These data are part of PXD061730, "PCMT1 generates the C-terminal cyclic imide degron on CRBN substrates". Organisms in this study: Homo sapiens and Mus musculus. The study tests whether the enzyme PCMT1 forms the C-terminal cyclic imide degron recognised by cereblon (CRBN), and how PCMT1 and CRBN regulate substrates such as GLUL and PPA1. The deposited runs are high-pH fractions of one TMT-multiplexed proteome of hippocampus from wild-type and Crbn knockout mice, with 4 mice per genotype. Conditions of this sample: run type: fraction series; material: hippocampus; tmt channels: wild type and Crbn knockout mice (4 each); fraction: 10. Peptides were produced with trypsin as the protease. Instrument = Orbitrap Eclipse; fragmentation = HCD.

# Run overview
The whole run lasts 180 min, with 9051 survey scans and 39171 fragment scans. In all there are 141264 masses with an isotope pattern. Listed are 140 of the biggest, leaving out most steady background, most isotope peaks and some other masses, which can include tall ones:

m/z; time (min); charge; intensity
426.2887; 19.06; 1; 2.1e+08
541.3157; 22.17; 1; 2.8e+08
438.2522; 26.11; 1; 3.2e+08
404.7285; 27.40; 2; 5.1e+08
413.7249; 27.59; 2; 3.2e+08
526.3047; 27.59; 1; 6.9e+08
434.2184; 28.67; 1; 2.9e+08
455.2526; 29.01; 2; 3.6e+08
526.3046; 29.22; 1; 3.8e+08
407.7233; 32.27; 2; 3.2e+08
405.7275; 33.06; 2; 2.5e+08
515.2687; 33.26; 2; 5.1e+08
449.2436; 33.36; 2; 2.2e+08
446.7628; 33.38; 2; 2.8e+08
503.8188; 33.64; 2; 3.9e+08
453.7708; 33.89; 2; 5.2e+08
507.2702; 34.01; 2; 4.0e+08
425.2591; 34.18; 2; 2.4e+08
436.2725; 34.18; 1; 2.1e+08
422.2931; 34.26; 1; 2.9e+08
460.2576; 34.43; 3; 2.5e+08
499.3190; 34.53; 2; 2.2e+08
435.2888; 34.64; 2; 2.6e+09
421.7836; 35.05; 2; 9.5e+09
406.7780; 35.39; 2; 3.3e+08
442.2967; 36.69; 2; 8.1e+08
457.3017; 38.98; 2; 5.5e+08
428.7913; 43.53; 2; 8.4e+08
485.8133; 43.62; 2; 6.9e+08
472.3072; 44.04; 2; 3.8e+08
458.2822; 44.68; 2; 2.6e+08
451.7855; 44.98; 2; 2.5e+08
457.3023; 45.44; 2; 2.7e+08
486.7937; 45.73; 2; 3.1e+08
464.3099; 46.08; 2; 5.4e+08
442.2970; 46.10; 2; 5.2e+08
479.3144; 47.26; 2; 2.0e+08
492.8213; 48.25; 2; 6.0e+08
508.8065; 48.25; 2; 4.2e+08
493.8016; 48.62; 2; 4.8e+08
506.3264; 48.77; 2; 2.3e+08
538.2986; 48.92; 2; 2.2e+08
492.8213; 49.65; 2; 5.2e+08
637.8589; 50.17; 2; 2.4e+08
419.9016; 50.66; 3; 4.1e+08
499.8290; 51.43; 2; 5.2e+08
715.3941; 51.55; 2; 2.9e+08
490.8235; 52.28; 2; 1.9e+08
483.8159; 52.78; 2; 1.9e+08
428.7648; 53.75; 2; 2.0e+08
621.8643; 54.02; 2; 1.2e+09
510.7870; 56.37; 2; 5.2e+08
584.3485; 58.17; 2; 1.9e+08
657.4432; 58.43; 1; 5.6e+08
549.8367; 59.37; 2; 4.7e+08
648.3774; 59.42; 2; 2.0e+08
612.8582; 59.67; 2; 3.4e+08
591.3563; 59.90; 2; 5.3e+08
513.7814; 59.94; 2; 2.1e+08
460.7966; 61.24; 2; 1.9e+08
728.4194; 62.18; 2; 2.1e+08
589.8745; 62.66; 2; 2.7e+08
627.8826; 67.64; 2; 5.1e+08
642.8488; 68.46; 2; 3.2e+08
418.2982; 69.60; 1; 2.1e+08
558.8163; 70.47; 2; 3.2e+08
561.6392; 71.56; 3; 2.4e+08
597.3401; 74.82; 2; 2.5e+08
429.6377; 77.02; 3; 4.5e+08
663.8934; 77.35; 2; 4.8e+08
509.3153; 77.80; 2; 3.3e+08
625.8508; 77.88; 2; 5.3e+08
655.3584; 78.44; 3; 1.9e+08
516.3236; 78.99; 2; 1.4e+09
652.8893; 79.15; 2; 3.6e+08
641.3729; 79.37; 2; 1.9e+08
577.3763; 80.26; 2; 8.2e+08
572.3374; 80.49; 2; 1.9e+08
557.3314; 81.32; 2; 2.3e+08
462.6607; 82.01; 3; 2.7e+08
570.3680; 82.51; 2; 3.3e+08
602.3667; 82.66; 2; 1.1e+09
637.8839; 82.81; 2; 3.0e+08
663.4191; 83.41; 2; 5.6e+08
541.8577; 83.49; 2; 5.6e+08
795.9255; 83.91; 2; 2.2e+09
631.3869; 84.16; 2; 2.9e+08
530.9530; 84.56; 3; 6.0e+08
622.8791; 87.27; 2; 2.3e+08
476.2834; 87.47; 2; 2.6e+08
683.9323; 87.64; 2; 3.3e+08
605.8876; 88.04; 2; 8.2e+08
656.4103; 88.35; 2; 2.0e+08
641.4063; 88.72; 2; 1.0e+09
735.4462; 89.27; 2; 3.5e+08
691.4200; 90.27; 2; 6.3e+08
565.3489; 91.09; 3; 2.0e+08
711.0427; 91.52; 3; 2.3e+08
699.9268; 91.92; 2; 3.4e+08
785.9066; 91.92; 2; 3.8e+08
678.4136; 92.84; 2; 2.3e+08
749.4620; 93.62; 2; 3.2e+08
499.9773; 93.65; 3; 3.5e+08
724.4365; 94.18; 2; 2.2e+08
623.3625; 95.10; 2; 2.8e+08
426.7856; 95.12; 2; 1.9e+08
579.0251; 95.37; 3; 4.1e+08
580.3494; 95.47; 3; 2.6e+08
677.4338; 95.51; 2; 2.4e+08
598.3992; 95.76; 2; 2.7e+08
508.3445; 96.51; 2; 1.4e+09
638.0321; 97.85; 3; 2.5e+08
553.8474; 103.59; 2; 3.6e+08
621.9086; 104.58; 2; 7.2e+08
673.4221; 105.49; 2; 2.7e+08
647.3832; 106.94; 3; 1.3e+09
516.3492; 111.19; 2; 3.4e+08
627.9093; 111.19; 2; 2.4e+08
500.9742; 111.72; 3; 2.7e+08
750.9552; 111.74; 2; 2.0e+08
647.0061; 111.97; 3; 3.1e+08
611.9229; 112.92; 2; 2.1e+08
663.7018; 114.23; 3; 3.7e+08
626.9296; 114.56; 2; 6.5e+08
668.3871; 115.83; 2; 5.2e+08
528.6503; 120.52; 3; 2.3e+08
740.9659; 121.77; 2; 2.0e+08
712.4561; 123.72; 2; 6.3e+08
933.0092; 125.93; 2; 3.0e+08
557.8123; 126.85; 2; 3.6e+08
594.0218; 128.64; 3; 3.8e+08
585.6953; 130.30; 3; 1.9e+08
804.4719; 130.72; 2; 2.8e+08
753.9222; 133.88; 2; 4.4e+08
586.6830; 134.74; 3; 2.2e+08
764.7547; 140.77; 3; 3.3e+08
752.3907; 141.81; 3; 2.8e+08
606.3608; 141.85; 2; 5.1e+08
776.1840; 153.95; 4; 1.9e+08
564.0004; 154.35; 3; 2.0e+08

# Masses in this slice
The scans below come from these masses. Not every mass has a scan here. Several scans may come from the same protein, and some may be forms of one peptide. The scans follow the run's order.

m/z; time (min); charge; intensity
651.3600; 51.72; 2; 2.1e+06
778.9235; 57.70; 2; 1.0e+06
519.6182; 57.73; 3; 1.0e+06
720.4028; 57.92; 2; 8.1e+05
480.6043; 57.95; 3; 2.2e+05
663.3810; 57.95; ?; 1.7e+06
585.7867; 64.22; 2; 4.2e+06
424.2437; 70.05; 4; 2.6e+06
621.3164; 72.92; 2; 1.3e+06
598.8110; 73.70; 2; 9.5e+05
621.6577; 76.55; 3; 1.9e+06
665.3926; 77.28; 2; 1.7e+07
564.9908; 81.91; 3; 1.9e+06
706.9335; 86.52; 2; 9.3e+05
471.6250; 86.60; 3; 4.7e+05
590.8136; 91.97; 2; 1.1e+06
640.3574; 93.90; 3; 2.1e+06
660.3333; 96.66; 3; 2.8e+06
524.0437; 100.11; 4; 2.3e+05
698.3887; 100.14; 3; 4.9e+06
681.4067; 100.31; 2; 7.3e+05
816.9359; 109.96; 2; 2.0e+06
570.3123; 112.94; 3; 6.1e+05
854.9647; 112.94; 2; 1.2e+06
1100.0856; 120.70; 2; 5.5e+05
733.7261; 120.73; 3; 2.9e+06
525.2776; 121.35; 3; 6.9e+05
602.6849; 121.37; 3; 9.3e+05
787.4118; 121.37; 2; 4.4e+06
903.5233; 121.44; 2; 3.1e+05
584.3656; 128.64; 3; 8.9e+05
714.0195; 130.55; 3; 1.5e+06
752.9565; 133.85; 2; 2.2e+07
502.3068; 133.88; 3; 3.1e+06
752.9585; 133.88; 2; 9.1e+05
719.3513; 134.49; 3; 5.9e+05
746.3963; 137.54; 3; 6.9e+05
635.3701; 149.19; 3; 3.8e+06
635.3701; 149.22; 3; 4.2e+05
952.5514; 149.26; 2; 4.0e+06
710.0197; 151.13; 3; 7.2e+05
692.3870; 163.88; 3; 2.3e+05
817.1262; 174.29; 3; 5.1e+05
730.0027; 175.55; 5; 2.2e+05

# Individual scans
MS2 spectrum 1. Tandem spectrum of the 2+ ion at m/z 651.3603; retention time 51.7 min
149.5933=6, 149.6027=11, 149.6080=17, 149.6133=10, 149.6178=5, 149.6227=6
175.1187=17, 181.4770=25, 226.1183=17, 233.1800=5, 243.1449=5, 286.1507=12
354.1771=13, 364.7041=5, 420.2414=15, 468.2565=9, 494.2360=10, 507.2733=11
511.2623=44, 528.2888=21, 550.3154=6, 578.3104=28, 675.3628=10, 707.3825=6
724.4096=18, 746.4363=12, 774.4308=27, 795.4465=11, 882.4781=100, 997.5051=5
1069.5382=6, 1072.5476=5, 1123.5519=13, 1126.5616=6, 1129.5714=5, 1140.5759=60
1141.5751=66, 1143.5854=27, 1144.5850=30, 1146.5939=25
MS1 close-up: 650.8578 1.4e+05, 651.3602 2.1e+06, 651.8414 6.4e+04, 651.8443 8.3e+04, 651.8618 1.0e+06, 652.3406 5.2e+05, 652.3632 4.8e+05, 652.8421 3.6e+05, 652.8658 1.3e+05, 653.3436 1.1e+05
Ion assignments: 175.12: y1 +R | 528.29: y4 +PQQ | 724.41: y6 +PV | 795.45: y7 +A | 882.48: y8 +S | 420.24: b1 +(+304.21)-D | 507.27: b2 +S | 578.31: b3 +A | 675.36: b4 +P | 774.43: b5 +V | 286.15: y2-NH3 | 511.26: y4-NH3 | 707.38: y6-NH3 | 550.32: a3 | 746.44: a5 | 226.12: internal-PQ | 354.18: internal-PQQ
ID: (+304.21)-DSAPVPQQR
Est. probability: 99%
From: Biorientation of chromosomes in cell division protein 1-like 1 (Bod1l, E9Q6J5)

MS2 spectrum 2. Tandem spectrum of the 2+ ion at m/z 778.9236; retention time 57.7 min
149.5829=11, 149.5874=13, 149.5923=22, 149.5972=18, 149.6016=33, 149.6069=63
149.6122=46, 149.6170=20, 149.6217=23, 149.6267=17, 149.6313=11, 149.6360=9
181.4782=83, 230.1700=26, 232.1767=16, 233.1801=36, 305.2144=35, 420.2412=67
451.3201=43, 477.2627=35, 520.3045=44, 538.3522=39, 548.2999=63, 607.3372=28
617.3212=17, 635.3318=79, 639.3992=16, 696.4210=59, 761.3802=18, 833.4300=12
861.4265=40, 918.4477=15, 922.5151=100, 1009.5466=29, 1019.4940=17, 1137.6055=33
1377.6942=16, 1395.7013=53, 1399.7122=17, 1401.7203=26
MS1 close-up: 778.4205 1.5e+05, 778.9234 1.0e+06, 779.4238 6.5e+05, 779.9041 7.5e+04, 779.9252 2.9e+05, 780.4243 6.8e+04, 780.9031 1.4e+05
Ion assignments: 451.32: y1 +K(+304.21) | 538.35: y2 +S | 639.40: y3 +T | 696.42: y4 +G | 922.52: y6 +PE | 1009.55: y7 +S | 1137.61: y9 +GA | 420.24: b1 +(+304.21)-D | 477.26: b2 +G | 548.30: b3 +A | 635.33: b4 +S | 861.43: b6 +PE | 918.45: b7 +G | 1019.49: b8 +T | 617.32: b4-H2O | 520.30: a3 | 607.34: a4 | 833.43: a6 | 305.21: cleaved tag
ID: (+304.21)-DGASPEGTSK(+304.21)
Est. probability: 99%
From: Adhesion G protein-coupled receptor L3 (Adgrl3, Q80TS3)

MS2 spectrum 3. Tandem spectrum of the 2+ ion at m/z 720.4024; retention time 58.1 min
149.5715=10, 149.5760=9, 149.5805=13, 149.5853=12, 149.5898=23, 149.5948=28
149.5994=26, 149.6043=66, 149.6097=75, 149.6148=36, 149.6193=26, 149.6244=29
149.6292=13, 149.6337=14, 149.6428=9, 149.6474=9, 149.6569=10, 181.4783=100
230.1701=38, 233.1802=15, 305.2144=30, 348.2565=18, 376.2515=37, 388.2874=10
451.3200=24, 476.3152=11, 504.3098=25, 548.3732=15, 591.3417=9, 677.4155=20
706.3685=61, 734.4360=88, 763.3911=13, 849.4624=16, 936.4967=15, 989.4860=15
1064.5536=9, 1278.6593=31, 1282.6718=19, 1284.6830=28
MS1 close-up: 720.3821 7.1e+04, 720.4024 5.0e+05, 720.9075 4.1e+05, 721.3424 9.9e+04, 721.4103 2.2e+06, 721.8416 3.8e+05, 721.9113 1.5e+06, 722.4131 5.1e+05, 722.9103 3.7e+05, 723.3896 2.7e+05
Ion assignments: 451.32: y1 +K(+304.21) | 677.42: y3 +PE | 734.44: y4 +G | 849.46: y5 +N(+0.98) | 936.50: y6 +S | 1064.55: y7 +Q | 376.25: b1 +(+304.21)-A | 504.31: b2 +Q | 591.34: b3 +S | 706.37: b4 +N(+0.98) | 763.39: b5 +G | 989.49: b7 +PE | 348.26: a1 | 476.32: a2 | 305.21: cleaved tag
ID: (+304.21)-AQSN(+0.98)GPEK(+304.21)
Est. probability: 99%
From: Afadin (Afdn, Q9QZQ1)

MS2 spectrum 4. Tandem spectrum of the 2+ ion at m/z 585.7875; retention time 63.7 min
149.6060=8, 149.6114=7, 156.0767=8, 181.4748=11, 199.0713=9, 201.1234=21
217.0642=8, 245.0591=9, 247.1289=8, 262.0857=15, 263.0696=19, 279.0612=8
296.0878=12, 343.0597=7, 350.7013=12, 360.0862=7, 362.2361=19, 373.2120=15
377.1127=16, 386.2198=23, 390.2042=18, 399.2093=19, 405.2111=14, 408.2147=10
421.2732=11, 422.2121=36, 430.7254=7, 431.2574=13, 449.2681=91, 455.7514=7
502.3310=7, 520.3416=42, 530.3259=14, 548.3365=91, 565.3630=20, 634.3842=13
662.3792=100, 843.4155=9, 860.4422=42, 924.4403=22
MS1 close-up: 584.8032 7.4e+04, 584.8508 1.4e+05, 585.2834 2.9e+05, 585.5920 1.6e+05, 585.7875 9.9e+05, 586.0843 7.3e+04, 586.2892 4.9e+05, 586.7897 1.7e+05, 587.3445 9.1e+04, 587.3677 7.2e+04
Ion assignments: 247.13: y2 +LD | 362.24: b1 +(+304.21)-G | 449.27: b2 +S | 548.34: b3 +V | 662.38: b4 +N | 924.44: b6 +M(+15.99)D | 431.26: b2-H2O | 530.33: b3-H2O | 860.44: b6-CH4SO | 421.27: a2 | 520.34: a3 | 634.38: a4 | 262.09: internal-NM(+15.99) | 263.07: internal-M(+15.99)D | 377.11: internal-NM(+15.99)D
ID: (+304.21)-GSVNM(+15.99)DLD
Est. probability: 90%
From: Heat shock protein 105 kDa (Hsph1, Q61699)

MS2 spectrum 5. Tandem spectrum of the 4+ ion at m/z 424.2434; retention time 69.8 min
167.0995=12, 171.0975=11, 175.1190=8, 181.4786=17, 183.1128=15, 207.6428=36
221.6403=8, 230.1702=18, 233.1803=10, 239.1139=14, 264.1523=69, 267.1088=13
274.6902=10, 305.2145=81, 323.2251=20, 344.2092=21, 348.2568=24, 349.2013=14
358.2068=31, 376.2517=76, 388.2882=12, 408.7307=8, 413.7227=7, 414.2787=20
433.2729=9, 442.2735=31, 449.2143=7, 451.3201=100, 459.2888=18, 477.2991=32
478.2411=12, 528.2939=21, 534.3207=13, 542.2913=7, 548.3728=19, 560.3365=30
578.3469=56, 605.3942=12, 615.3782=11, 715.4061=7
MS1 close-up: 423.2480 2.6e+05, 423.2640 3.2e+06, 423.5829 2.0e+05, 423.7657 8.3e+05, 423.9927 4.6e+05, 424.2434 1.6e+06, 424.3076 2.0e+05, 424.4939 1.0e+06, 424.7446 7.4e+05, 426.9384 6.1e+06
Ion assignments: 451.32: y1 +K(+304.21) | 548.37: y2 +P | 274.69: y2^2+ | 605.39: y3 +G | 376.25: b1 +(+304.21)-A | 477.30: b2 +T | 578.35: b3 +T | 715.41: b4 +H | 358.21: b4^2+ | 459.29: b2-H2O | 560.34: b3-H2O | 349.20: b4-H2O^2+ | 413.72: b5-H2O^2+ | 348.26: a1 | 239.11: internal-TH | 267.11: internal-HE | 305.21: cleaved tag
ID: (+304.21)-ATTHEIMGPK(+304.21) as its M+1 isotope
Est. probability: 90%
From: Phosphatidylinositol-binding clathrin assembly protein (Picalm, Q7M6Y3)

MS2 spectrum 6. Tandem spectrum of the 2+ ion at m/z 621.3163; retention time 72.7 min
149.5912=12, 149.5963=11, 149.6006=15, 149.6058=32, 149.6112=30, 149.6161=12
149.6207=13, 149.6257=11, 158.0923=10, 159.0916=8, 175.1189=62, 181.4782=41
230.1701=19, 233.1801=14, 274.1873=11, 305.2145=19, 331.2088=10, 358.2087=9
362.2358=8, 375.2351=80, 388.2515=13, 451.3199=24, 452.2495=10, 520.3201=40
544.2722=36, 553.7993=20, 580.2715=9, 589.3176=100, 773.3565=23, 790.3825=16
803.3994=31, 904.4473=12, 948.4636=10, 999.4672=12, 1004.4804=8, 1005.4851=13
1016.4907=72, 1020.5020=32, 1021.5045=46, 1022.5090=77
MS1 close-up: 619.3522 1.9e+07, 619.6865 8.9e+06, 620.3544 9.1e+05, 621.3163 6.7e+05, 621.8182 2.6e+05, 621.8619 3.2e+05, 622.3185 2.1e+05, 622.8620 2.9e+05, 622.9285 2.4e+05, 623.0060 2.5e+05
Ion assignments: 175.12: y1 +R | 274.19: y2 +V | 375.24: y3 +T | 790.38: y6 +WND | 452.25: b1 +(+304.21)-M(+15.99) | 158.09: y1-NH3 | 358.21: y3-NH3 | 773.36: y6-NH3 | 803.40: b4-CH4SO | 904.45: b5-CH4SO | 589.32: prec-CH4SO^2+ | 159.09: immonium W | 305.21: cleaved tag
ID: (+304.21)-M(+15.99)WNDTVR
Est. probability: 99%
From: Adhesion G protein-coupled receptor L3 (Adgrl3, Q80TS3) (or a close relative)

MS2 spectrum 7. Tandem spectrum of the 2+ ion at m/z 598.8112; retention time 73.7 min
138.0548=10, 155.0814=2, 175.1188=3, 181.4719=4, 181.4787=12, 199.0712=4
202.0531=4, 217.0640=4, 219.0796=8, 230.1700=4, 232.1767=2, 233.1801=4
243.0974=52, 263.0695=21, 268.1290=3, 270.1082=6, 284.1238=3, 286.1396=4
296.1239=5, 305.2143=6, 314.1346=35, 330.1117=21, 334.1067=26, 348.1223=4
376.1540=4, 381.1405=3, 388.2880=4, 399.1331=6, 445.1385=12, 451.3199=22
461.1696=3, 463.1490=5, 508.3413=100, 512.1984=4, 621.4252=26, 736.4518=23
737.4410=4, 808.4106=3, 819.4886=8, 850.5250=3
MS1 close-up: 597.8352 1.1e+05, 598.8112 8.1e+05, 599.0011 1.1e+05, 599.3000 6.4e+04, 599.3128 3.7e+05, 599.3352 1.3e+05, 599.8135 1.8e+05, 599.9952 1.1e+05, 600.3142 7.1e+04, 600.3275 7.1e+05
Ion assignments: 451.32: y1 +K(+304.21) | 508.34: y2 +G | 621.43: y3 +L | 736.45: y4 +D | 243.10: b2 +(+42.01)-AE | 314.13: b3 +A | 461.17: b4 +M(+15.99) | 819.49: y5-CH4SO | 296.12: b3-H2O | 512.20: b5-CH4SO | 286.14: a3 | 219.08: internal-AM(+15.99) | 263.07: internal-M(+15.99)D | 330.11: internal-EAM(+15.99)-H2O | 334.11: internal-AM(+15.99)D | 348.12: internal-EAM(+15.99) | 376.15: internal-M(+15.99)DL | 463.15: internal-EAM(+15.99)D | 305.21: cleaved tag
ID: (+42.01)-AEAM(+15.99)DLGK(+304.21)
Est. probability: 99%
From: Telomeric repeat-binding factor 2-interacting protein 1 (Terf2ip, Q91VL8)

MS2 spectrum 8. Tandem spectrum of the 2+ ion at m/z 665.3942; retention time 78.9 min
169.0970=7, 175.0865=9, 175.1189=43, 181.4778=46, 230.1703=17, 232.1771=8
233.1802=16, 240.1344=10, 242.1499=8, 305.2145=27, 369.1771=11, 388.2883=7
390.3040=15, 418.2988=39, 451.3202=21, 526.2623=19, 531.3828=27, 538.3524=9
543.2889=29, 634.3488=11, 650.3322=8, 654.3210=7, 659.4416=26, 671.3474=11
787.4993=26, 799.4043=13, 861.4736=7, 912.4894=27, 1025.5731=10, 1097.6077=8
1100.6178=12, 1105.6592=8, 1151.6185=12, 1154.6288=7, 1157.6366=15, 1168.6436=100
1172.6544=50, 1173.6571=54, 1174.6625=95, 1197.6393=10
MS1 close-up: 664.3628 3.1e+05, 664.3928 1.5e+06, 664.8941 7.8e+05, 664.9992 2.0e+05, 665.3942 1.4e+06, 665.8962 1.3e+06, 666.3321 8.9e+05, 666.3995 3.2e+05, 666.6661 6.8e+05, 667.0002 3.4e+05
Ion assignments: 175.12: y1 +R | 543.29: y5 | 671.35: y6 +Q | 799.40: y7 +Q | 912.49: y8 +L | 418.30: b1 +(+304.21)-L | 531.38: b2 +L | 659.44: b3 +Q | 787.50: b4 +Q | 526.26: y5-NH3 | 654.32: y6-NH3 | 390.30: a1 | 240.13: internal-PAA | 369.18: internal-PAAE | 305.21: cleaved tag
ID: (+304.21)-LLQQPAAER
Est. probability: 99%
From: Adhesion G protein-coupled receptor L3 (Adgrl3, Q80TS3)

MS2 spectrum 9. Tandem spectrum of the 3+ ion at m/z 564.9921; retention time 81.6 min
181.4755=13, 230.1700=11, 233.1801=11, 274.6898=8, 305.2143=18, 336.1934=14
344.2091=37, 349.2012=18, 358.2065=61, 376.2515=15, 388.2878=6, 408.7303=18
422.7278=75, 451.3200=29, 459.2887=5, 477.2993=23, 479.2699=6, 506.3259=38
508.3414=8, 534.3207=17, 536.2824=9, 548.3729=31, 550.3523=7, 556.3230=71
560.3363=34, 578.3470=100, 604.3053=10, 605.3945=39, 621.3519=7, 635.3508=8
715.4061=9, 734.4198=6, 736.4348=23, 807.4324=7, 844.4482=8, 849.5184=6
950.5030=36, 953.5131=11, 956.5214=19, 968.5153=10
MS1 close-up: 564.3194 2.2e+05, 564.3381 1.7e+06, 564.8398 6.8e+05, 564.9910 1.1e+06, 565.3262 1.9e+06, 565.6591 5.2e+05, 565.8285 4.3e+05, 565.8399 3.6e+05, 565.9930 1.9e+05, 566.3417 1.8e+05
Ion assignments: 451.32: y1 +K(+304.21) | 548.37: y2 +P | 274.69: y2^2+ | 605.39: y3 +G | 736.43: y4 +M | 849.52: y5 +I | 376.25: b1 +(+304.21)-A | 477.30: b2 +T | 578.35: b3 +T | 715.41: b4 +H | 358.21: b4^2+ | 844.45: b5 +E | 422.73: b5^2+ | 479.27: b6^2+ +I | 459.29: b2-H2O | 560.34: b3-H2O | 349.20: b4-H2O^2+ | 550.35: a3 | 305.21: cleaved tag
ID: (+304.21)-ATTHEIMGPK(+304.21)
Est. probability: 99%
From: Phosphatidylinositol-binding clathrin assembly protein (Picalm, Q7M6Y3)

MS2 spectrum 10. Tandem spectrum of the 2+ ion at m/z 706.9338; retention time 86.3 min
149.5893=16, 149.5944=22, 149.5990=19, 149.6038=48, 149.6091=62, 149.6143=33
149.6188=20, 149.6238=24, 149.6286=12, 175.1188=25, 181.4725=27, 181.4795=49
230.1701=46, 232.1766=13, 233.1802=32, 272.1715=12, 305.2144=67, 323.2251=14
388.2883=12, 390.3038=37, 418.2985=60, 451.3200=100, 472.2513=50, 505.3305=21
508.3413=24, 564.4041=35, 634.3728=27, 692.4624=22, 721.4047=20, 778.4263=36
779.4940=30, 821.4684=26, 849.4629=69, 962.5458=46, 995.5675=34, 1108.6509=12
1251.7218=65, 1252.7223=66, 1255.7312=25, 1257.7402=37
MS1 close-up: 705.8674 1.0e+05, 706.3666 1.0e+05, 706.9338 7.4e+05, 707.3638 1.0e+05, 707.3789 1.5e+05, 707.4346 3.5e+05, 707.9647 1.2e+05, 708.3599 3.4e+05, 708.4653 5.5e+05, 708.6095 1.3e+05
Ion assignments: 451.32: y1 +K(+304.21) | 564.40: y2 +I | 692.46: y4 +GA | 779.49: y5 +S | 995.57: y7 +SE | 418.30: b1 +(+304.21)-L | 505.33: b2 +S | 634.37: b3 +E | 721.40: b4 +S | 778.43: b5 +G | 849.46: b6 +A | 962.55: b7 +I | 390.30: a1 | 821.47: a6 | 305.21: cleaved tag
ID: (+304.21)-LSESGAIK(+304.21)
Est. probability: 99%
From: Phosducin-like protein 3 (Pdcl3, Q8BVF2)

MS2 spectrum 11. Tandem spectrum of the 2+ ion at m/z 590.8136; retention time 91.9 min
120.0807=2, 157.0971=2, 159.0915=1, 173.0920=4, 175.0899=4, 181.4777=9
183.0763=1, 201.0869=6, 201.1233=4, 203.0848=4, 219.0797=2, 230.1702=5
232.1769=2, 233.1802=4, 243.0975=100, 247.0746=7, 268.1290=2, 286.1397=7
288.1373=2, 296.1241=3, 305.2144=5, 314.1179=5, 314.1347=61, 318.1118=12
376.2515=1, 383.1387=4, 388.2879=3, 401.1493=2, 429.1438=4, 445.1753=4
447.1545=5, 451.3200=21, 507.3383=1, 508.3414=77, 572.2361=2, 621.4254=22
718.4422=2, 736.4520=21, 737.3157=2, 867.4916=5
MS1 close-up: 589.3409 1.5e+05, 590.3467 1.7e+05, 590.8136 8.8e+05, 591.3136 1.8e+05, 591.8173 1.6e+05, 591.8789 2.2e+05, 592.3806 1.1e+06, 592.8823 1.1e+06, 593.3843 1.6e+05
Against scan 7, this peptide measures about 16.00 Da lighter. Shared peaks include scan 7's b2, b3, y1, y2, y3 and y4. Moved by the same mass: scan 7's b4 to 445.18.
Ion assignments: 451.32: y1 +K(+304.21) | 508.34: y2 +G | 621.43: y3 +L | 736.45: y4 +D | 867.49: y5 +M | 243.10: b2 +(+42.01)-AE | 314.13: b3 +A | 445.18: b4 +M | 718.44: y4-H2O | 296.12: b3-H2O | 286.14: a3 | 173.09: internal-EA-CO | 175.09: internal-AM-CO | 183.08: internal-EA-H2O | 201.09: internal-EA | 203.08: internal-AM | 219.08: internal-MD-CO | 247.07: internal-MD | 318.11: internal-AMD | 447.15: internal-EAMD | 305.21: cleaved tag
ID: (+42.01)-AEAMDLGK(+304.21)
Est. probability: 99%
From: Telomeric repeat-binding factor 2-interacting protein 1 (Terf2ip, Q91VL8)

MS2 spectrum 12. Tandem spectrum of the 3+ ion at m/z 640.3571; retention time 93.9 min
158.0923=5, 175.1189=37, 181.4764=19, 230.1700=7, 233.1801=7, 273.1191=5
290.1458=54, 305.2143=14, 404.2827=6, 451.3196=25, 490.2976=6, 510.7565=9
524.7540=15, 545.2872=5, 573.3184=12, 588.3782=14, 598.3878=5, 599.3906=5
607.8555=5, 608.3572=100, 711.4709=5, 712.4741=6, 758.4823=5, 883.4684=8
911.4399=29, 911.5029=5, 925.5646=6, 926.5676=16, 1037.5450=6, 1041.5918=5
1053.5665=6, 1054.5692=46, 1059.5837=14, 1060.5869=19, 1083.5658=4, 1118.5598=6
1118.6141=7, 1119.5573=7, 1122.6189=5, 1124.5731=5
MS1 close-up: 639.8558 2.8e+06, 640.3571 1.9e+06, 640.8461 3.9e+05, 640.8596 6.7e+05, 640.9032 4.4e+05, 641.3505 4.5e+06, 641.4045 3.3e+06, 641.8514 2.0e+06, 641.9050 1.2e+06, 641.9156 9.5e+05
Ion assignments: 451.32: y1 +K(+304.21) | 588.38: y2 +H | 758.48: y4 +AV | 911.44: b5 | 524.75: b6^2+ +H | 305.21: cleaved tag
ID: (+304.21)-FTNEDHLAVHK(+304.21)
Est. probability: 99%
From: Cyclic AMP-dependent transcription factor ATF-7 (Atf7, Q8R0S1) (or a close relative)

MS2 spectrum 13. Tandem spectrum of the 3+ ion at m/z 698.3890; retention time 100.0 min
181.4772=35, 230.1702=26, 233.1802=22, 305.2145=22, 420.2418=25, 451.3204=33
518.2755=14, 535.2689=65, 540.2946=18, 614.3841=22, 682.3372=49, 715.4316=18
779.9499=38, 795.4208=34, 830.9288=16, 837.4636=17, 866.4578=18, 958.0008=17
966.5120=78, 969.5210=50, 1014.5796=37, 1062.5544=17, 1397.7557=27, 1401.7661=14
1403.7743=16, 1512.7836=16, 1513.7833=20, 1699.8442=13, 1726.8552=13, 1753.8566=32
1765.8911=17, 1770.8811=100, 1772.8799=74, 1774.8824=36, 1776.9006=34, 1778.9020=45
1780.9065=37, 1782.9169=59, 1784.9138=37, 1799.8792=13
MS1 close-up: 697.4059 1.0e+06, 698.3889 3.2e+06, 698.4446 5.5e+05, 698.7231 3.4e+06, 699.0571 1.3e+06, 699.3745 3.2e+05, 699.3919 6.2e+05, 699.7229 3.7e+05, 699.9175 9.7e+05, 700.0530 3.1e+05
Ion assignments: 451.32: y1 +K(+304.21) | 614.38: y2 +Y | 715.43: y3 +T | 1014.58: y6 +PTT | 779.95: y11^2+ | 837.46: y12^2+ +D | 420.24: b1 +(+304.21)-D | 535.27: b2 +D | 682.34: b3 +F | 795.42: b4 +I | 866.46: b5 +A | 540.29: b7^2+ +GR | 1062.55: b7-NH3 | 305.21: cleaved tag
ID: (+304.21)-DDFIAGRPTTTYK(+304.21)
Est. probability: 99%
From: Adhesion G protein-coupled receptor L3 (Adgrl3, Q80TS3)

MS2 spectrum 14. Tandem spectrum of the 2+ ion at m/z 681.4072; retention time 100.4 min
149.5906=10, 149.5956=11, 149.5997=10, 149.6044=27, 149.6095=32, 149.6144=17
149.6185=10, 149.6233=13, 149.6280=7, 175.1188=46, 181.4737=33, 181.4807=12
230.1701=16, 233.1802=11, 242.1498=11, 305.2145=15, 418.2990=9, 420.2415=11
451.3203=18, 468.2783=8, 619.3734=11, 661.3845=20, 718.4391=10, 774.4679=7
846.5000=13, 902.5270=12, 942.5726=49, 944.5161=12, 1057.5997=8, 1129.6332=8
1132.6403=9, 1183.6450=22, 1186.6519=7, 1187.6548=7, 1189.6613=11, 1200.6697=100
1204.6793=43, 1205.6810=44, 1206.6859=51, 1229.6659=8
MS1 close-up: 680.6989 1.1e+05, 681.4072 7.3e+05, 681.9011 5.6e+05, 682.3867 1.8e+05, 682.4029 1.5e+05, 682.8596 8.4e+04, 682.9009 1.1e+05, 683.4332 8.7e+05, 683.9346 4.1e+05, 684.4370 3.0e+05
Ion assignments: 175.12: y1 +R | 944.52: y8 | 418.30: b1 +(+304.21)-L | 619.37: b3 +NS | 718.44: b4 +V | 846.50: b5 +Q | 305.21: cleaved tag
ID: (+304.21)-LNSVQVLER
Est. probability: 90%
From: BTB/POZ domain-containing protein KCTD15 (Kctd15, Q8K0E1) (or a close relative)
Probable co-eluting peptide: (+304.21)-DIQIQVMGR [z=2] - 661.38: b3 | 774.47: b4 | 902.53: b5 | 1132.64: b7 | 1189.66: b8

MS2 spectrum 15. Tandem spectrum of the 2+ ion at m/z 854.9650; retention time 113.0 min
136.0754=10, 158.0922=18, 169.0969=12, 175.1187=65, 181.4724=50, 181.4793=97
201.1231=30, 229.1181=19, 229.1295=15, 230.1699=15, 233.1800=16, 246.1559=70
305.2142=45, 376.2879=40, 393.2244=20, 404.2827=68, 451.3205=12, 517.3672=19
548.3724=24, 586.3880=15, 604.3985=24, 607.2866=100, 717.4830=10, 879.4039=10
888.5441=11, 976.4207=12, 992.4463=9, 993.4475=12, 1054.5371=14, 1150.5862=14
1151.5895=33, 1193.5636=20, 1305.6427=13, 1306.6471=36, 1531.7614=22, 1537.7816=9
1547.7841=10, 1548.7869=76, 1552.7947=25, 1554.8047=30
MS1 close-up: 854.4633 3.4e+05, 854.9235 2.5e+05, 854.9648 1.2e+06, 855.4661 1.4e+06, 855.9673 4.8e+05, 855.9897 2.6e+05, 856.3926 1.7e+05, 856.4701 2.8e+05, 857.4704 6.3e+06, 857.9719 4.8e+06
Ion assignments: 175.12: y1 +R | 246.16: y2 +A | 607.29: y5 +MTE | 992.45: y9 | 1305.64: y12 +LSI | 404.28: b1 +(+304.21)-V | 517.37: b2 +L | 604.40: b3 +S | 717.48: b4 +I | 888.54: b6 +NG | 158.09: y1-NH3 | 229.13: y2-NH3 | 586.39: b3-H2O | 376.29: a1 | 201.12: internal-LS | 305.21: cleaved tag
ID: (+304.21)-VLSINGVDMTEAR
Est. probability: 99%
From: Protein scribble homolog (Scrib, Q80U72)

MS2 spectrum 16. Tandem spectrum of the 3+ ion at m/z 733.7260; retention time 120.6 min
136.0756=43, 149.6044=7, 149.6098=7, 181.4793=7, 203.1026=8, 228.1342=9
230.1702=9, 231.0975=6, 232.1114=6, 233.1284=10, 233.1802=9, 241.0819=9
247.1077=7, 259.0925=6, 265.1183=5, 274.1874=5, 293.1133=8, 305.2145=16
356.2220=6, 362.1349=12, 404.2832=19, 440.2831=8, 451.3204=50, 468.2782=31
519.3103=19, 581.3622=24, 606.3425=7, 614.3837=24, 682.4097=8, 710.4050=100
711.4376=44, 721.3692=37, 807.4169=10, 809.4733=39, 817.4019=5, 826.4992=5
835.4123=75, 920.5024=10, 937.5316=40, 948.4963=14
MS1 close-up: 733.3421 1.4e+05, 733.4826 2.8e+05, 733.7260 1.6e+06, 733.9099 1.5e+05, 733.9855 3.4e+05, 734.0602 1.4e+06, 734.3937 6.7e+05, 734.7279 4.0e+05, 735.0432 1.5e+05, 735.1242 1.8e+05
Ion assignments: 451.32: y1 +K(+304.21) | 614.38: y2 +Y | 711.44: y3 +P | 356.22: y3^2+ | 468.28: b1 +(+304.21)-Y | 581.36: b2 +L | 710.41: b3 +E | 809.47: b4 +V | 937.53: b5 +Q | 920.50: b5-NH3 | 440.28: a1 | 682.41: a3 | 228.13: internal-VQ | 265.12: internal-YE-CO | 293.11: internal-YE | 136.08: immonium Y | 305.21: cleaved tag
ID: (+304.21)-YLEVQYEC(+57.02)VPYK(+304.21)
Est. probability: 99%
From: Adhesion G protein-coupled receptor L3 (Adgrl3, Q80TS3)

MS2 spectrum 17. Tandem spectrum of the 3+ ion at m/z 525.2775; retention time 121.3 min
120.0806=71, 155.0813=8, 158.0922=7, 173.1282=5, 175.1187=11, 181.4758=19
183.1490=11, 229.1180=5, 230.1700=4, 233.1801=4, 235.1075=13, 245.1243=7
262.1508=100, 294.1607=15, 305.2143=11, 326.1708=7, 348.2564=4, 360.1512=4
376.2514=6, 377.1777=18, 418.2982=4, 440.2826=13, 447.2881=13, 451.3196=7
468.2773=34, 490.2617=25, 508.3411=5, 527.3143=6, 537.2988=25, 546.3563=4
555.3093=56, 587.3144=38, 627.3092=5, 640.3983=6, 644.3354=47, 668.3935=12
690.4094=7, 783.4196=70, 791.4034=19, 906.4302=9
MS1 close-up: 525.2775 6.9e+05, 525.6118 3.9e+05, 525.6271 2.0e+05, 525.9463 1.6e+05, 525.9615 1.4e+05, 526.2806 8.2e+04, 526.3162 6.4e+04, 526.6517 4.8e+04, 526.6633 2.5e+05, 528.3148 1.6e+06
Ion assignments: 175.12: y1 +R | 262.15: y2 +S | 377.18: y3 +D | 490.26: y4 +L | 587.31: y5 +P | 294.16: y5^2+ | 644.34: y6 +G | 791.40: y7 +F | 906.43: y8 +D | 468.28: b1 +(+304.21)-Y | 555.31: b2 +S | 668.39: b3 +L | 783.42: b4 +D | 158.09: y1-NH3 | 245.12: y2-NH3 | 360.15: y3-NH3 | 627.31: y6-NH3 | 537.30: b2-H2O | 440.28: a1 | 527.31: a2 | 640.40: a3 | 155.08: internal-GP | 229.12: internal-LD | 326.17: internal-PLD | 120.08: immonium F | 305.21: cleaved tag
ID: (+304.21)-YSLDFGPLDSR
Est. probability: 99%
From: Adhesion G protein-coupled receptor L3 (Adgrl3, Q80TS3)

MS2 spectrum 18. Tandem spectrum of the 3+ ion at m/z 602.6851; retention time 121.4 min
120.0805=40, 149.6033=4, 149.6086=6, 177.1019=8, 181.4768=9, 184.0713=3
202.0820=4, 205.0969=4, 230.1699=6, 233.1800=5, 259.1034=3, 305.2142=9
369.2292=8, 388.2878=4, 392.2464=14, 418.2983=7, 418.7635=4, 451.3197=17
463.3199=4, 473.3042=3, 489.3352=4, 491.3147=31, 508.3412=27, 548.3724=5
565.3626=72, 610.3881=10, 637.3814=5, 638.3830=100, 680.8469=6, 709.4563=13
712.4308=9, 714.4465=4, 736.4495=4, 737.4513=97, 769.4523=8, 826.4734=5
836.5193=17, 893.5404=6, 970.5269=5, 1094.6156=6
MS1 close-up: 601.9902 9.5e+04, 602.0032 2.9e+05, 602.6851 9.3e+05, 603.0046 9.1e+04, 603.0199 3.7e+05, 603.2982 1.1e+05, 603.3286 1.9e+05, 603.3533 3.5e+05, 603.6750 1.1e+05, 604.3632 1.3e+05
Ion assignments: 451.32: y1 +K(+304.21) | 508.34: y2 +G | 565.36: y3 +G | 712.43: y4 +F | 769.45: y5 +G | 826.47: y6 +G | 970.53: y8 +GS | 392.25: b1 +(+304.21)-S | 491.31: b2 +V | 638.38: b3 +F | 737.45: b4 +V | 836.52: b5 +V | 893.54: b6 +G | 1094.62: b9 +SGG | 473.30: b2-H2O | 463.32: a2 | 610.39: a3 | 709.46: a4 | 177.10: internal-GF-CO | 184.07: internal-GSG-H2O | 202.08: internal-GSG | 205.10: internal-GF | 259.10: internal-GSGG | 120.08: immonium F | 305.21: cleaved tag
ID: (+304.21)-SVFVVGSGGFGGK(+304.21)
Est. probability: 99%
From: Peroxisomal multifunctional enzyme type 2 (Hsd17b4, P51660)

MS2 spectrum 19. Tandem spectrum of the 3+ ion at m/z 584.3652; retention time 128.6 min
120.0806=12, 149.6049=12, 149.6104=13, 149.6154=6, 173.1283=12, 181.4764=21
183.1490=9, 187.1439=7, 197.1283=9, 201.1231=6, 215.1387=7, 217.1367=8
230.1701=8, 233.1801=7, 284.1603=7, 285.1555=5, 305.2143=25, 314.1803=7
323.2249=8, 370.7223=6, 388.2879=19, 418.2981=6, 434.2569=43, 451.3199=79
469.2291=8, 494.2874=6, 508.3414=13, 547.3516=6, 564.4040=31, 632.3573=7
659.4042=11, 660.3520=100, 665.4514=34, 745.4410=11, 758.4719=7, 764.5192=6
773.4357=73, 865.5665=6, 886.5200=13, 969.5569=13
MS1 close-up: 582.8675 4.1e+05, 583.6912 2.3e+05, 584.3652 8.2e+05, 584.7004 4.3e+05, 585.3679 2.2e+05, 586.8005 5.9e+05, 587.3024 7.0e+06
Ion assignments: 451.32: y1 +K(+304.21) | 564.40: y2 +L | 665.45: y3 +T | 764.52: y4 +V | 865.57: y5 +T | 434.26: b1 +(+304.21)-E | 660.35: b3 +PE | 773.44: b4 +I | 886.52: b5 +I | 969.56: b6-H2O | 632.36: a3 | 745.44: a4 | 173.13: internal-TV-CO | 187.14: internal-IT-CO | 197.13: internal-IT-H2O | 201.12: internal-TV | 215.14: internal-IT | 305.21: cleaved tag
ID: (+304.21)-EPEIITVTLK(+304.21)
Est. probability: 99%
From: Afadin (Afdn, Q9QZQ1)

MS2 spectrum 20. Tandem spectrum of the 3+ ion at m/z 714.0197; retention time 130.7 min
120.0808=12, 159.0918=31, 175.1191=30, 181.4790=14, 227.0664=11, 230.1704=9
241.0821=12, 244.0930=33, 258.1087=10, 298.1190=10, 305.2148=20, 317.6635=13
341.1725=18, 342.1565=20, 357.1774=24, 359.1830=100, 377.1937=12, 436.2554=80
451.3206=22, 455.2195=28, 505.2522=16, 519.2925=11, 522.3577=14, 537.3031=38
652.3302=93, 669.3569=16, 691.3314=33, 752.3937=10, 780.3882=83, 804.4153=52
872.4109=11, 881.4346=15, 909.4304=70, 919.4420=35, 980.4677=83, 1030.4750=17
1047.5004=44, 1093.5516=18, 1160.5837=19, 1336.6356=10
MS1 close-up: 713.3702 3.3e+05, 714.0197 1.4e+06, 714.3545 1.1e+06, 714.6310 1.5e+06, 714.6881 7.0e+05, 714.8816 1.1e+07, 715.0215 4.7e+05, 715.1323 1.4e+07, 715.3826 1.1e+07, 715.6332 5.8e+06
Ion assignments: 175.12: y1 +R | 377.19: y2 +W(+15.99) | 505.25: y3 +Q | 691.33: y4 +W | 804.42: y5 +L | 919.44: y6 +D | 1047.50: y7 +Q | 1160.58: y8 +I | 436.26: b1 +(+304.21)-M | 537.30: b2 +T | 652.33: b3 +D | 780.39: b4 +Q | 909.43: b5 +E | 980.47: b6 +A | 1093.55: b7 +I | 1336.64: b9 +QD | 359.18: y2-H2O | 1030.48: y7-NH3 | 519.29: b2-H2O | 752.39: a4 | 881.43: a5 | 244.09: internal-DQ | 258.11: internal-QE | 357.18: internal-IQD | 159.09: immonium W | 305.21: cleaved tag
ID: (+304.21)-MTDQEAIQDLWQW(+15.99)R
Est. probability: 90%
From: Nucleophosmin (Npm1, Q61937)

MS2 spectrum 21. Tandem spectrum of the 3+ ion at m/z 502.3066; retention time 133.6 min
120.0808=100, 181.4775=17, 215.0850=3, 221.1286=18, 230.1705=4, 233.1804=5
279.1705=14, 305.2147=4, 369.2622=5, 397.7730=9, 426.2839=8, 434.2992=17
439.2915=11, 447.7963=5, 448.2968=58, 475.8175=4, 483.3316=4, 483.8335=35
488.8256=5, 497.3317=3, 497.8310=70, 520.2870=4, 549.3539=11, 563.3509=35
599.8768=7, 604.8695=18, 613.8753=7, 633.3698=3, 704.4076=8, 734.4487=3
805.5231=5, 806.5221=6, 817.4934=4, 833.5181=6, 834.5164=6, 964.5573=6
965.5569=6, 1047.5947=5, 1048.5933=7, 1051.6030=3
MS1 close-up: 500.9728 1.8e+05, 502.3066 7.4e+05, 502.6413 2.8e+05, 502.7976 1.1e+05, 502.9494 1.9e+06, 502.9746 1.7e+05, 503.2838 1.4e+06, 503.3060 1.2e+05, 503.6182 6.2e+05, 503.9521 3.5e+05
Ion assignments: 279.17: y2 +FL | 369.26: b1^2+ +(+304.21)-K(+304.21) | 397.77: b2^2+ +G | 448.30: b3^2+ +T | 497.83: b4^2+ +V | 563.35: b5^2+ +M | 613.88: b6^2+ +T | 439.29: b3-H2O^2+ | 488.83: b4-H2O^2+ | 604.87: b6-H2O^2+ | 120.08: immonium F | 305.21: cleaved tag
ID: (+304.21)-K(+304.21)GTVMTFL
Est. probability: 99%
From: D-dopachrome decarboxylase (Ddt, O35215)

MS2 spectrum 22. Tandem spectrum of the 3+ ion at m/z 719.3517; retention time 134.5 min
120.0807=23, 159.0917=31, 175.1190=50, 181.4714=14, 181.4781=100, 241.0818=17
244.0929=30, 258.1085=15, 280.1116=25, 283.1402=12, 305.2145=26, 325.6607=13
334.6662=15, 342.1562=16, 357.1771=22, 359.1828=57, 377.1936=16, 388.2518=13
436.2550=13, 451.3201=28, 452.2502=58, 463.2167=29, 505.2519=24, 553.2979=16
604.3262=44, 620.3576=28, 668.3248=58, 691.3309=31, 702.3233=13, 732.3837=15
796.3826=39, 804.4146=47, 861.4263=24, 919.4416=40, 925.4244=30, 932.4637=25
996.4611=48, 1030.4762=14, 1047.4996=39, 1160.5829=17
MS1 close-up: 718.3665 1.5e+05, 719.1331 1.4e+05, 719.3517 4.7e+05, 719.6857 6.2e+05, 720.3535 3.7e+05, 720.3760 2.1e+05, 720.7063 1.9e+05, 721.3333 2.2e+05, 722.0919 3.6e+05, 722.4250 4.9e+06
Compared with scan 20, the neutral mass is about 16.00 Da heavier. Shared peaks include that scan's y1, y2, y3, y4, y5, y6, y7 and y8. Shifted by that mass: that scan's b1 to 452.25, b2 to 553.30, b3 to 668.32, b4 to 796.38, b5 to 925.42.
Ion assignments: 175.12: y1 +R | 377.19: y2 +W(+15.99) | 505.25: y3 +Q | 691.33: y4 +W | 804.41: y5 +L | 919.44: y6 +D | 1047.50: y7 +Q | 1160.58: y8 +I | 452.25: b1 +(+304.21)-M(+15.99) | 553.30: b2 +T | 668.32: b3 +D | 796.38: b4 +Q | 925.42: b5 +E | 996.46: b6 +A | 359.18: y2-H2O | 1030.48: y7-NH3 | 604.33: b3-CH4SO | 732.38: b4-CH4SO | 861.43: b5-CH4SO | 932.46: b6-CH4SO | 244.09: internal-DQ | 258.11: internal-QE | 357.18: internal-IQD | 159.09: immonium W | 305.21: cleaved tag
ID: (+304.21)-M(+15.99)TDQEAIQDLWQW(+15.99)R
Est. probability: 90%
From: Nucleophosmin (Npm1, Q61937)

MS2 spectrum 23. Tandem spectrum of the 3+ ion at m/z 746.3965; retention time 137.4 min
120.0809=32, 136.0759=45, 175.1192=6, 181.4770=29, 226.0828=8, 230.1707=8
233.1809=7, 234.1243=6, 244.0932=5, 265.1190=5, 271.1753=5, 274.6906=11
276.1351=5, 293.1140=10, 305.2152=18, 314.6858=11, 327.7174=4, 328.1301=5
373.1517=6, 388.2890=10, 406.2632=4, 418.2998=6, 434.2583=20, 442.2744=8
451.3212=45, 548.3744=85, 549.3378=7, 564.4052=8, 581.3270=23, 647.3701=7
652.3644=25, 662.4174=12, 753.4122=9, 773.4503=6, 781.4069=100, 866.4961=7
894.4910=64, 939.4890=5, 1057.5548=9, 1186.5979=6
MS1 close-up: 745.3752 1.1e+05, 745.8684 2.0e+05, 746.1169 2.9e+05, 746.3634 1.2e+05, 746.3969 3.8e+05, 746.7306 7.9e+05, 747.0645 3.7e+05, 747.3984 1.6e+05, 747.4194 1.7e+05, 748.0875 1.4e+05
Ion assignments: 451.32: y1 +K(+304.21) | 548.37: y2 +P | 274.69: y2^2+ | 662.42: y3 +N | 434.26: b1 +(+304.21)-E | 581.33: b2 +F | 652.36: b3 +A | 781.41: b4 +E | 894.49: b5 +L | 1057.55: b6 +Y | 1186.60: b7 +E | 773.45: y4-NH3 | 406.26: a1 | 753.41: a4 | 866.50: a5 | 226.08: internal-EN-H2O | 244.09: internal-EN | 265.12: internal-YE-CO | 276.14: internal-FQ | 293.11: internal-YE | 120.08: immonium F | 136.08: immonium Y | 305.22: cleaved tag
ID: (+304.21)-EFAELYENFQNPK(+304.21)
Est. probability: 99%
From: Peroxisomal ATPase PEX1 (Pex1, Q5BL07)

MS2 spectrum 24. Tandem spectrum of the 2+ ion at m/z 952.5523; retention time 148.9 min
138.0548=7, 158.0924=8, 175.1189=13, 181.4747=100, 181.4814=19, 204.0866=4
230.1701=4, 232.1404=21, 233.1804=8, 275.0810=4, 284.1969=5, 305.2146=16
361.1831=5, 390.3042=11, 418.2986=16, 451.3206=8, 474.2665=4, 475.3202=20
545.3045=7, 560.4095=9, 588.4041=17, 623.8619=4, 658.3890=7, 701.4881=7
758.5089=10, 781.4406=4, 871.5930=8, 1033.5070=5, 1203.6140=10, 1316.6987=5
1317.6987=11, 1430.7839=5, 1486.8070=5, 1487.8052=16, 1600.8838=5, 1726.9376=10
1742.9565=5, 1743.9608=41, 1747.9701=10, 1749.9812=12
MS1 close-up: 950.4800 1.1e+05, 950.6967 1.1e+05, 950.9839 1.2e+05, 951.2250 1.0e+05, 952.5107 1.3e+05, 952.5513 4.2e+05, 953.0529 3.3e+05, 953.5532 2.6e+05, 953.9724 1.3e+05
Ion assignments: 175.12: y1 +R | 232.14: y2 +G | 361.18: y3 +E | 474.27: y4 +I | 545.30: y5 +A | 658.39: y6 +L | 1033.51: y9 +C(+57.02)NT | 1203.61: y11 +GL | 1316.70: y12 +L | 1486.81: y14 +GI | 418.30: b1 +(+304.21)-L | 475.32: b2 +G | 588.40: b3 +I | 701.49: b4 +L | 758.51: b5 +G | 871.59: b6 +L | 158.09: y1-NH3 | 390.30: a1 | 560.41: a3 | 284.20: internal-GIL | 305.21: cleaved tag
ID: (+304.21)-LGILGLC(+57.02)NTLAIEGR
Est. probability: 99%
From: Peroxisomal multifunctional enzyme type 2 (Hsd17b4, P51660)

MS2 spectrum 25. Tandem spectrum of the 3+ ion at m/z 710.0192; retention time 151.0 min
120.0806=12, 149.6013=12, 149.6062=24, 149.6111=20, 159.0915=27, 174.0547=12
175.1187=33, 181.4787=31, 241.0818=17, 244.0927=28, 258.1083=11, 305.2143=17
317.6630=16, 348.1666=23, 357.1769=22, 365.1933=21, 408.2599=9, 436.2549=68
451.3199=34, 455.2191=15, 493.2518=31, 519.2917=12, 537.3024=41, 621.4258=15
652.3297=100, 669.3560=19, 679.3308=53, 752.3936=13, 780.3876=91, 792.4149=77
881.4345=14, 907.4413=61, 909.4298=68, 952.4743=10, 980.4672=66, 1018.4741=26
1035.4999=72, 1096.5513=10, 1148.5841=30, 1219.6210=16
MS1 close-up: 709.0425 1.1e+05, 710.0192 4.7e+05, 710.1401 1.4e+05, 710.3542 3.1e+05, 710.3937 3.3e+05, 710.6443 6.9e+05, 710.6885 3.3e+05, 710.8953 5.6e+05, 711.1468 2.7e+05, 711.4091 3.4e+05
Relative to scan 20, the neutral mass is about 12.00 Da lighter. Recurring here: that scan's b1, b2, b3, b4, b5, b6 and y1. Shifted by that mass: scan 20's y2 to 365.19, y3 to 493.25, y4 to 679.33, y5 to 792.41, y6 to 907.44.
Ion assignments: 175.12: y1 +R | 365.19: y2 +W(+3.99) | 493.25: y3 +Q | 679.33: y4 +W | 792.41: y5 +L | 907.44: y6 +D | 1035.50: y7 +Q | 1148.58: y8 +I | 1219.62: y9 +A | 436.25: b1 +(+304.21)-M | 537.30: b2 +T | 652.33: b3 +D | 780.39: b4 +Q | 909.43: b5 +E | 980.47: b6 +A | 348.17: y2-NH3 | 1018.47: y7-NH3 | 519.29: b2-H2O | 408.26: a1 | 752.39: a4 | 881.43: a5 | 952.47: a6 | 244.09: internal-DQ | 258.11: internal-QE | 357.18: internal-IQD | 159.09: immonium W | 305.21: cleaved tag
ID: (+304.21)-MTDQEAIQDLWQW(+3.99)R
Est. probability: 90%
From: Nucleophosmin (Npm1, Q61937)

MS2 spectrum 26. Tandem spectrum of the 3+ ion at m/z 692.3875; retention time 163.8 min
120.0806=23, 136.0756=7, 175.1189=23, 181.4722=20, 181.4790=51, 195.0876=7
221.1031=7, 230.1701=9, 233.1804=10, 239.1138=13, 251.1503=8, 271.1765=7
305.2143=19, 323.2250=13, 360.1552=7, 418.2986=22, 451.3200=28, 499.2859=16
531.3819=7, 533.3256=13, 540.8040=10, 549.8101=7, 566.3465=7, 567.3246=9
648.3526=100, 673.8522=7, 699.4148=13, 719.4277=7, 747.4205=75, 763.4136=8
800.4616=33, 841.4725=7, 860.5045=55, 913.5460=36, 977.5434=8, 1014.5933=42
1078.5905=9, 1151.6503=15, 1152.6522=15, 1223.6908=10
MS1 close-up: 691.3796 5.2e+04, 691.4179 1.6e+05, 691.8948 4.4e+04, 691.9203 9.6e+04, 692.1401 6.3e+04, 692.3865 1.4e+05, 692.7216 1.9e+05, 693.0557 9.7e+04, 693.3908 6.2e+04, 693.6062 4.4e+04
Ion assignments: 175.12: y1 +R | 763.41: y7 | 977.54: y9 +LT | 1078.59: y10 +T | 418.30: b1 +(+304.21)-I | 533.33: b2 +D | 648.35: b3 +D | 747.42: b4 +V | 860.50: b5 +L | 499.29: b6^2+ +H | 549.81: b7^2+ +T | 271.18: y2-NH3 | 699.41: y7-CH4SO | 800.46: y8-CH4SO | 913.55: y9-CH4SO | 1014.59: y10-CH4SO | 1151.65: y11-CH4SO | 540.80: b7-H2O^2+ | 719.43: a4 | 221.10: internal-HT-H2O | 239.11: internal-HT | 251.15: internal-LH | 305.21: cleaved tag | 1152.65: y11-CH4SO isotope
ID: (+304.21)-IDDVLHTLTGAM(+15.99)SLLR
Est. probability: 99%
From: Afadin (Afdn, Q9QZQ1)

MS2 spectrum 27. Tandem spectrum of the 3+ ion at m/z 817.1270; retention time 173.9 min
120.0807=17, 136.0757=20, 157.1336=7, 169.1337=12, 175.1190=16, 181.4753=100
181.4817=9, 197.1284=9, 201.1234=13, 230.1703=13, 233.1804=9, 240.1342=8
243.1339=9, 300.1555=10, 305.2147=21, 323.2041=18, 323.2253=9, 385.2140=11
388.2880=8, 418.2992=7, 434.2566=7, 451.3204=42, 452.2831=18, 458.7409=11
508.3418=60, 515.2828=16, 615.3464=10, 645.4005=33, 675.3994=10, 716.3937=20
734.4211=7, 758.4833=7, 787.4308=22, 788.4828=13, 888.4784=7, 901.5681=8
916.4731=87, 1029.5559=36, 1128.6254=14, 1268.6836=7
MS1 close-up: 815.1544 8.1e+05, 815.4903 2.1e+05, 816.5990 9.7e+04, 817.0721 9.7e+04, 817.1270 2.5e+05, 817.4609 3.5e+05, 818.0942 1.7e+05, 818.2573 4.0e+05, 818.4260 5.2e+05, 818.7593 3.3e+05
Ion assignments: 451.32: y1 +K(+304.21) | 508.34: y2 +G | 645.40: y3 +H | 323.20: y3^2+ | 758.48: y4 +L | 452.28: b1 +(+304.21)-F | 615.35: b2 +Y | 716.39: b3 +T | 787.43: b4 +A | 916.47: b5 +E | 1029.56: b6 +I | 1128.63: b7 +V | 1268.68: b9-H2O | 888.48: a5 | 243.13: internal-EI | 120.08: immonium F | 136.08: immonium Y | 305.21: cleaved tag
ID: (+304.21)-FYTAEIVSALEYLHGK(+304.21)
Est. probability: 99%
From: 3-phosphoinositide-dependent protein kinase 1 (Pdpk1, Q9Z2A0) (or a close relative)

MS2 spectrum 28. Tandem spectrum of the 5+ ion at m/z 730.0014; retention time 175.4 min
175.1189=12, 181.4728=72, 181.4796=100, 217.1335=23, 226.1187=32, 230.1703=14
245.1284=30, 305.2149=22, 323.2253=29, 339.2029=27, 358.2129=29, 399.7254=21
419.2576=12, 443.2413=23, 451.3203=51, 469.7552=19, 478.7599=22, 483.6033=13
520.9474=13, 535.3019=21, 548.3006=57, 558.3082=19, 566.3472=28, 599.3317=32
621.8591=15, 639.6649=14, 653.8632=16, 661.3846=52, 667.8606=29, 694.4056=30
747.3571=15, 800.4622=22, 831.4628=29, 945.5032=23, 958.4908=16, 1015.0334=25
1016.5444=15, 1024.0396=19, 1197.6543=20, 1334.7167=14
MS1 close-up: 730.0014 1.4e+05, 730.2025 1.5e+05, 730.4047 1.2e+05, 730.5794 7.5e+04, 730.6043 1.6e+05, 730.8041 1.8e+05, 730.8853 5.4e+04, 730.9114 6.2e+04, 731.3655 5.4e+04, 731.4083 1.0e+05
Ion assignments: 451.32: y1 +K(+304.21) | 566.35: y2 +D | 694.41: y3 +Q | 831.46: y4 +H | 945.50: y5 +N | 1016.54: y6 +A | 621.86: y8^2+ +IL | 800.46: y11^2+ +PFL | 419.26: b1 +(+304.21)-N | 548.30: b2 +E | 661.38: b3 +L | 399.73: b4^2+ +H | 443.24: b5^2+ +S | 478.76: b6^2+ +A | 535.30: b7^2+ +L | 1197.65: b8 +Q | 599.33: b8^2+ | 1334.72: b9 +H | 667.86: b9^2+ | 558.31: b12^3+ +PQL | 1024.04: b15^2+ +C(+57.02)TL | 469.76: b6-H2O^2+ | 958.49: b14-H2O^2+ | 1015.03: b15-H2O^2+ | 217.13: internal-PF-CO | 226.12: internal-PQ | 245.13: internal-PF | 339.20: internal-PQL | 358.21: internal-LPF | 305.21: cleaved tag
ID: (+304.21)-NELHSALQHPQLC(+57.02)TLPFLILANHQDK(+304.21)
Est. probability: 99%
From: ADP-ribosylation factor-like protein 15 (Arl15, Q8BGR6)

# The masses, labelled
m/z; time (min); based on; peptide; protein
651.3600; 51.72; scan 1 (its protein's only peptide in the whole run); (+304.21)-DSAPVPQQR; Bod1l (rests on one peptide)
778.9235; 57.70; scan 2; (+304.21)-DGASPEGTSK(+304.21); Adgrl3
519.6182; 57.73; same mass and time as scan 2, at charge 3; (+304.21)-DGASPEGTSK(+304.21); Adgrl3
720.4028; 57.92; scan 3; (+304.21)-AQSN(+0.98)GPEK(+304.21); Afdn
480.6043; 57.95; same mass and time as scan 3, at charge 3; (+304.21)-AQSN(+0.98)GPEK(+304.21); Afdn
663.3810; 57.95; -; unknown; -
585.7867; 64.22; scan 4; (+304.21)-GSVNM(+15.99)DLD; Hsph1
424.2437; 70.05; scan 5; (+304.21)-ATTHEIMGPK(+304.21) as its M+1 isotope; Picalm
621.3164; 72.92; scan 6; (+304.21)-M(+15.99)WNDTVR; Adgrl3 (or a close relative)
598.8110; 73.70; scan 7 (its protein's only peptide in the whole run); (+42.01)-AEAM(+15.99)DLGK(+304.21); Terf2ip (rests on one peptide)
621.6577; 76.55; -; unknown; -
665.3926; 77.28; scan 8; (+304.21)-LLQQPAAER; Adgrl3
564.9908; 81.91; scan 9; (+304.21)-ATTHEIMGPK(+304.21); Picalm
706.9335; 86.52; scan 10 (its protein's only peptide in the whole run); (+304.21)-LSESGAIK(+304.21); Pdcl3 (rests on one peptide)
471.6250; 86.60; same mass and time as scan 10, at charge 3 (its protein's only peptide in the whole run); (+304.21)-LSESGAIK(+304.21); Pdcl3 (rests on one peptide)
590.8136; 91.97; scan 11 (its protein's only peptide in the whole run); (+42.01)-AEAMDLGK(+304.21); Terf2ip (rests on one peptide)
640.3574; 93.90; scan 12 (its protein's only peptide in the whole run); (+304.21)-FTNEDHLAVHK(+304.21); Atf7 (or a close relative) (rests on one peptide)
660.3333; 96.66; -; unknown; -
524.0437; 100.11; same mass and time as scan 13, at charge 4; (+304.21)-DDFIAGRPTTTYK(+304.21); Adgrl3
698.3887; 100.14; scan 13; (+304.21)-DDFIAGRPTTTYK(+304.21); Adgrl3
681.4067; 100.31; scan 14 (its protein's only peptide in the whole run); (+304.21)-LNSVQVLER; Kctd15 (or a close relative) (rests on one peptide)
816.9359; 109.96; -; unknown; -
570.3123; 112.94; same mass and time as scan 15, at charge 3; (+304.21)-VLSINGVDMTEAR; Scrib
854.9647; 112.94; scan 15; (+304.21)-VLSINGVDMTEAR; Scrib
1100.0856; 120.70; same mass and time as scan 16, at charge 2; (+304.21)-YLEVQYEC(+57.02)VPYK(+304.21); Adgrl3
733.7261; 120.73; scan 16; (+304.21)-YLEVQYEC(+57.02)VPYK(+304.21); Adgrl3
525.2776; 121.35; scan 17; (+304.21)-YSLDFGPLDSR; Adgrl3
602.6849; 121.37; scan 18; (+304.21)-SVFVVGSGGFGGK(+304.21); Hsd17b4
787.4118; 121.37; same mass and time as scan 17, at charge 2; (+304.21)-YSLDFGPLDSR; Adgrl3
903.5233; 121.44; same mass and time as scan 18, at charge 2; (+304.21)-SVFVVGSGGFGGK(+304.21); Hsd17b4
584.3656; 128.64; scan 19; (+304.21)-EPEIITVTLK(+304.21); Afdn
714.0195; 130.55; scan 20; (+304.21)-MTDQEAIQDLWQW(+15.99)R; Npm1
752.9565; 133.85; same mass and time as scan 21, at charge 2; (+304.21)-K(+304.21)GTVMTFL; Ddt
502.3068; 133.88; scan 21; (+304.21)-K(+304.21)GTVMTFL; Ddt
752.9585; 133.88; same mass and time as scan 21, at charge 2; (+304.21)-K(+304.21)GTVMTFL; Ddt
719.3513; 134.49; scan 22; (+304.21)-M(+15.99)TDQEAIQDLWQW(+15.99)R; Npm1
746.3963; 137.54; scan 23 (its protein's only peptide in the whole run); (+304.21)-EFAELYENFQNPK(+304.21); Pex1 (rests on one peptide)
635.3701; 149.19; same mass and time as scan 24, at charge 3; (+304.21)-LGILGLC(+57.02)NTLAIEGR; Hsd17b4
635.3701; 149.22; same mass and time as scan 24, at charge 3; (+304.21)-LGILGLC(+57.02)NTLAIEGR; Hsd17b4
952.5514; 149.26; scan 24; (+304.21)-LGILGLC(+57.02)NTLAIEGR; Hsd17b4
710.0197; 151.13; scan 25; (+304.21)-MTDQEAIQDLWQW(+3.99)R; Npm1
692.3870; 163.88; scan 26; (+304.21)-IDDVLHTLTGAM(+15.99)SLLR; Afdn
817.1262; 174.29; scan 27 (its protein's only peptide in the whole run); (+304.21)-FYTAEIVSALEYLHGK(+304.21); Pdpk1 (or a close relative) (rests on one peptide)
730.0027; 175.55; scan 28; (+304.21)-NELHSALQHPQLC(+57.02)TLPFLILANHQDK(+304.21); Arl15

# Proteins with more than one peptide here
- Scans 2, 6, 8, 13, 16 and 17: 6 peptides of Adhesion G protein-coupled receptor L3 (Adgrl3, Q80TS3). These scans cover residues 49-57, 184-195, 257-269, 455-465, 1245-1251 and 1519-1528 of its 1537 residues. 1 of the peptides could also come from a close relative.
- Scans 3, 19 and 26: 3 peptides of Afadin (Afdn, Q9QZQ1). These scans cover residues 140-147, 759-774 and 1004-1013 of its 1820 residues.
- Scans 18 and 24: 2 peptides of Peroxisomal multifunctional enzyme type 2 (Hsd17b4, P51660). These scans cover residues 169-183 and 459-471 of its 735 residues.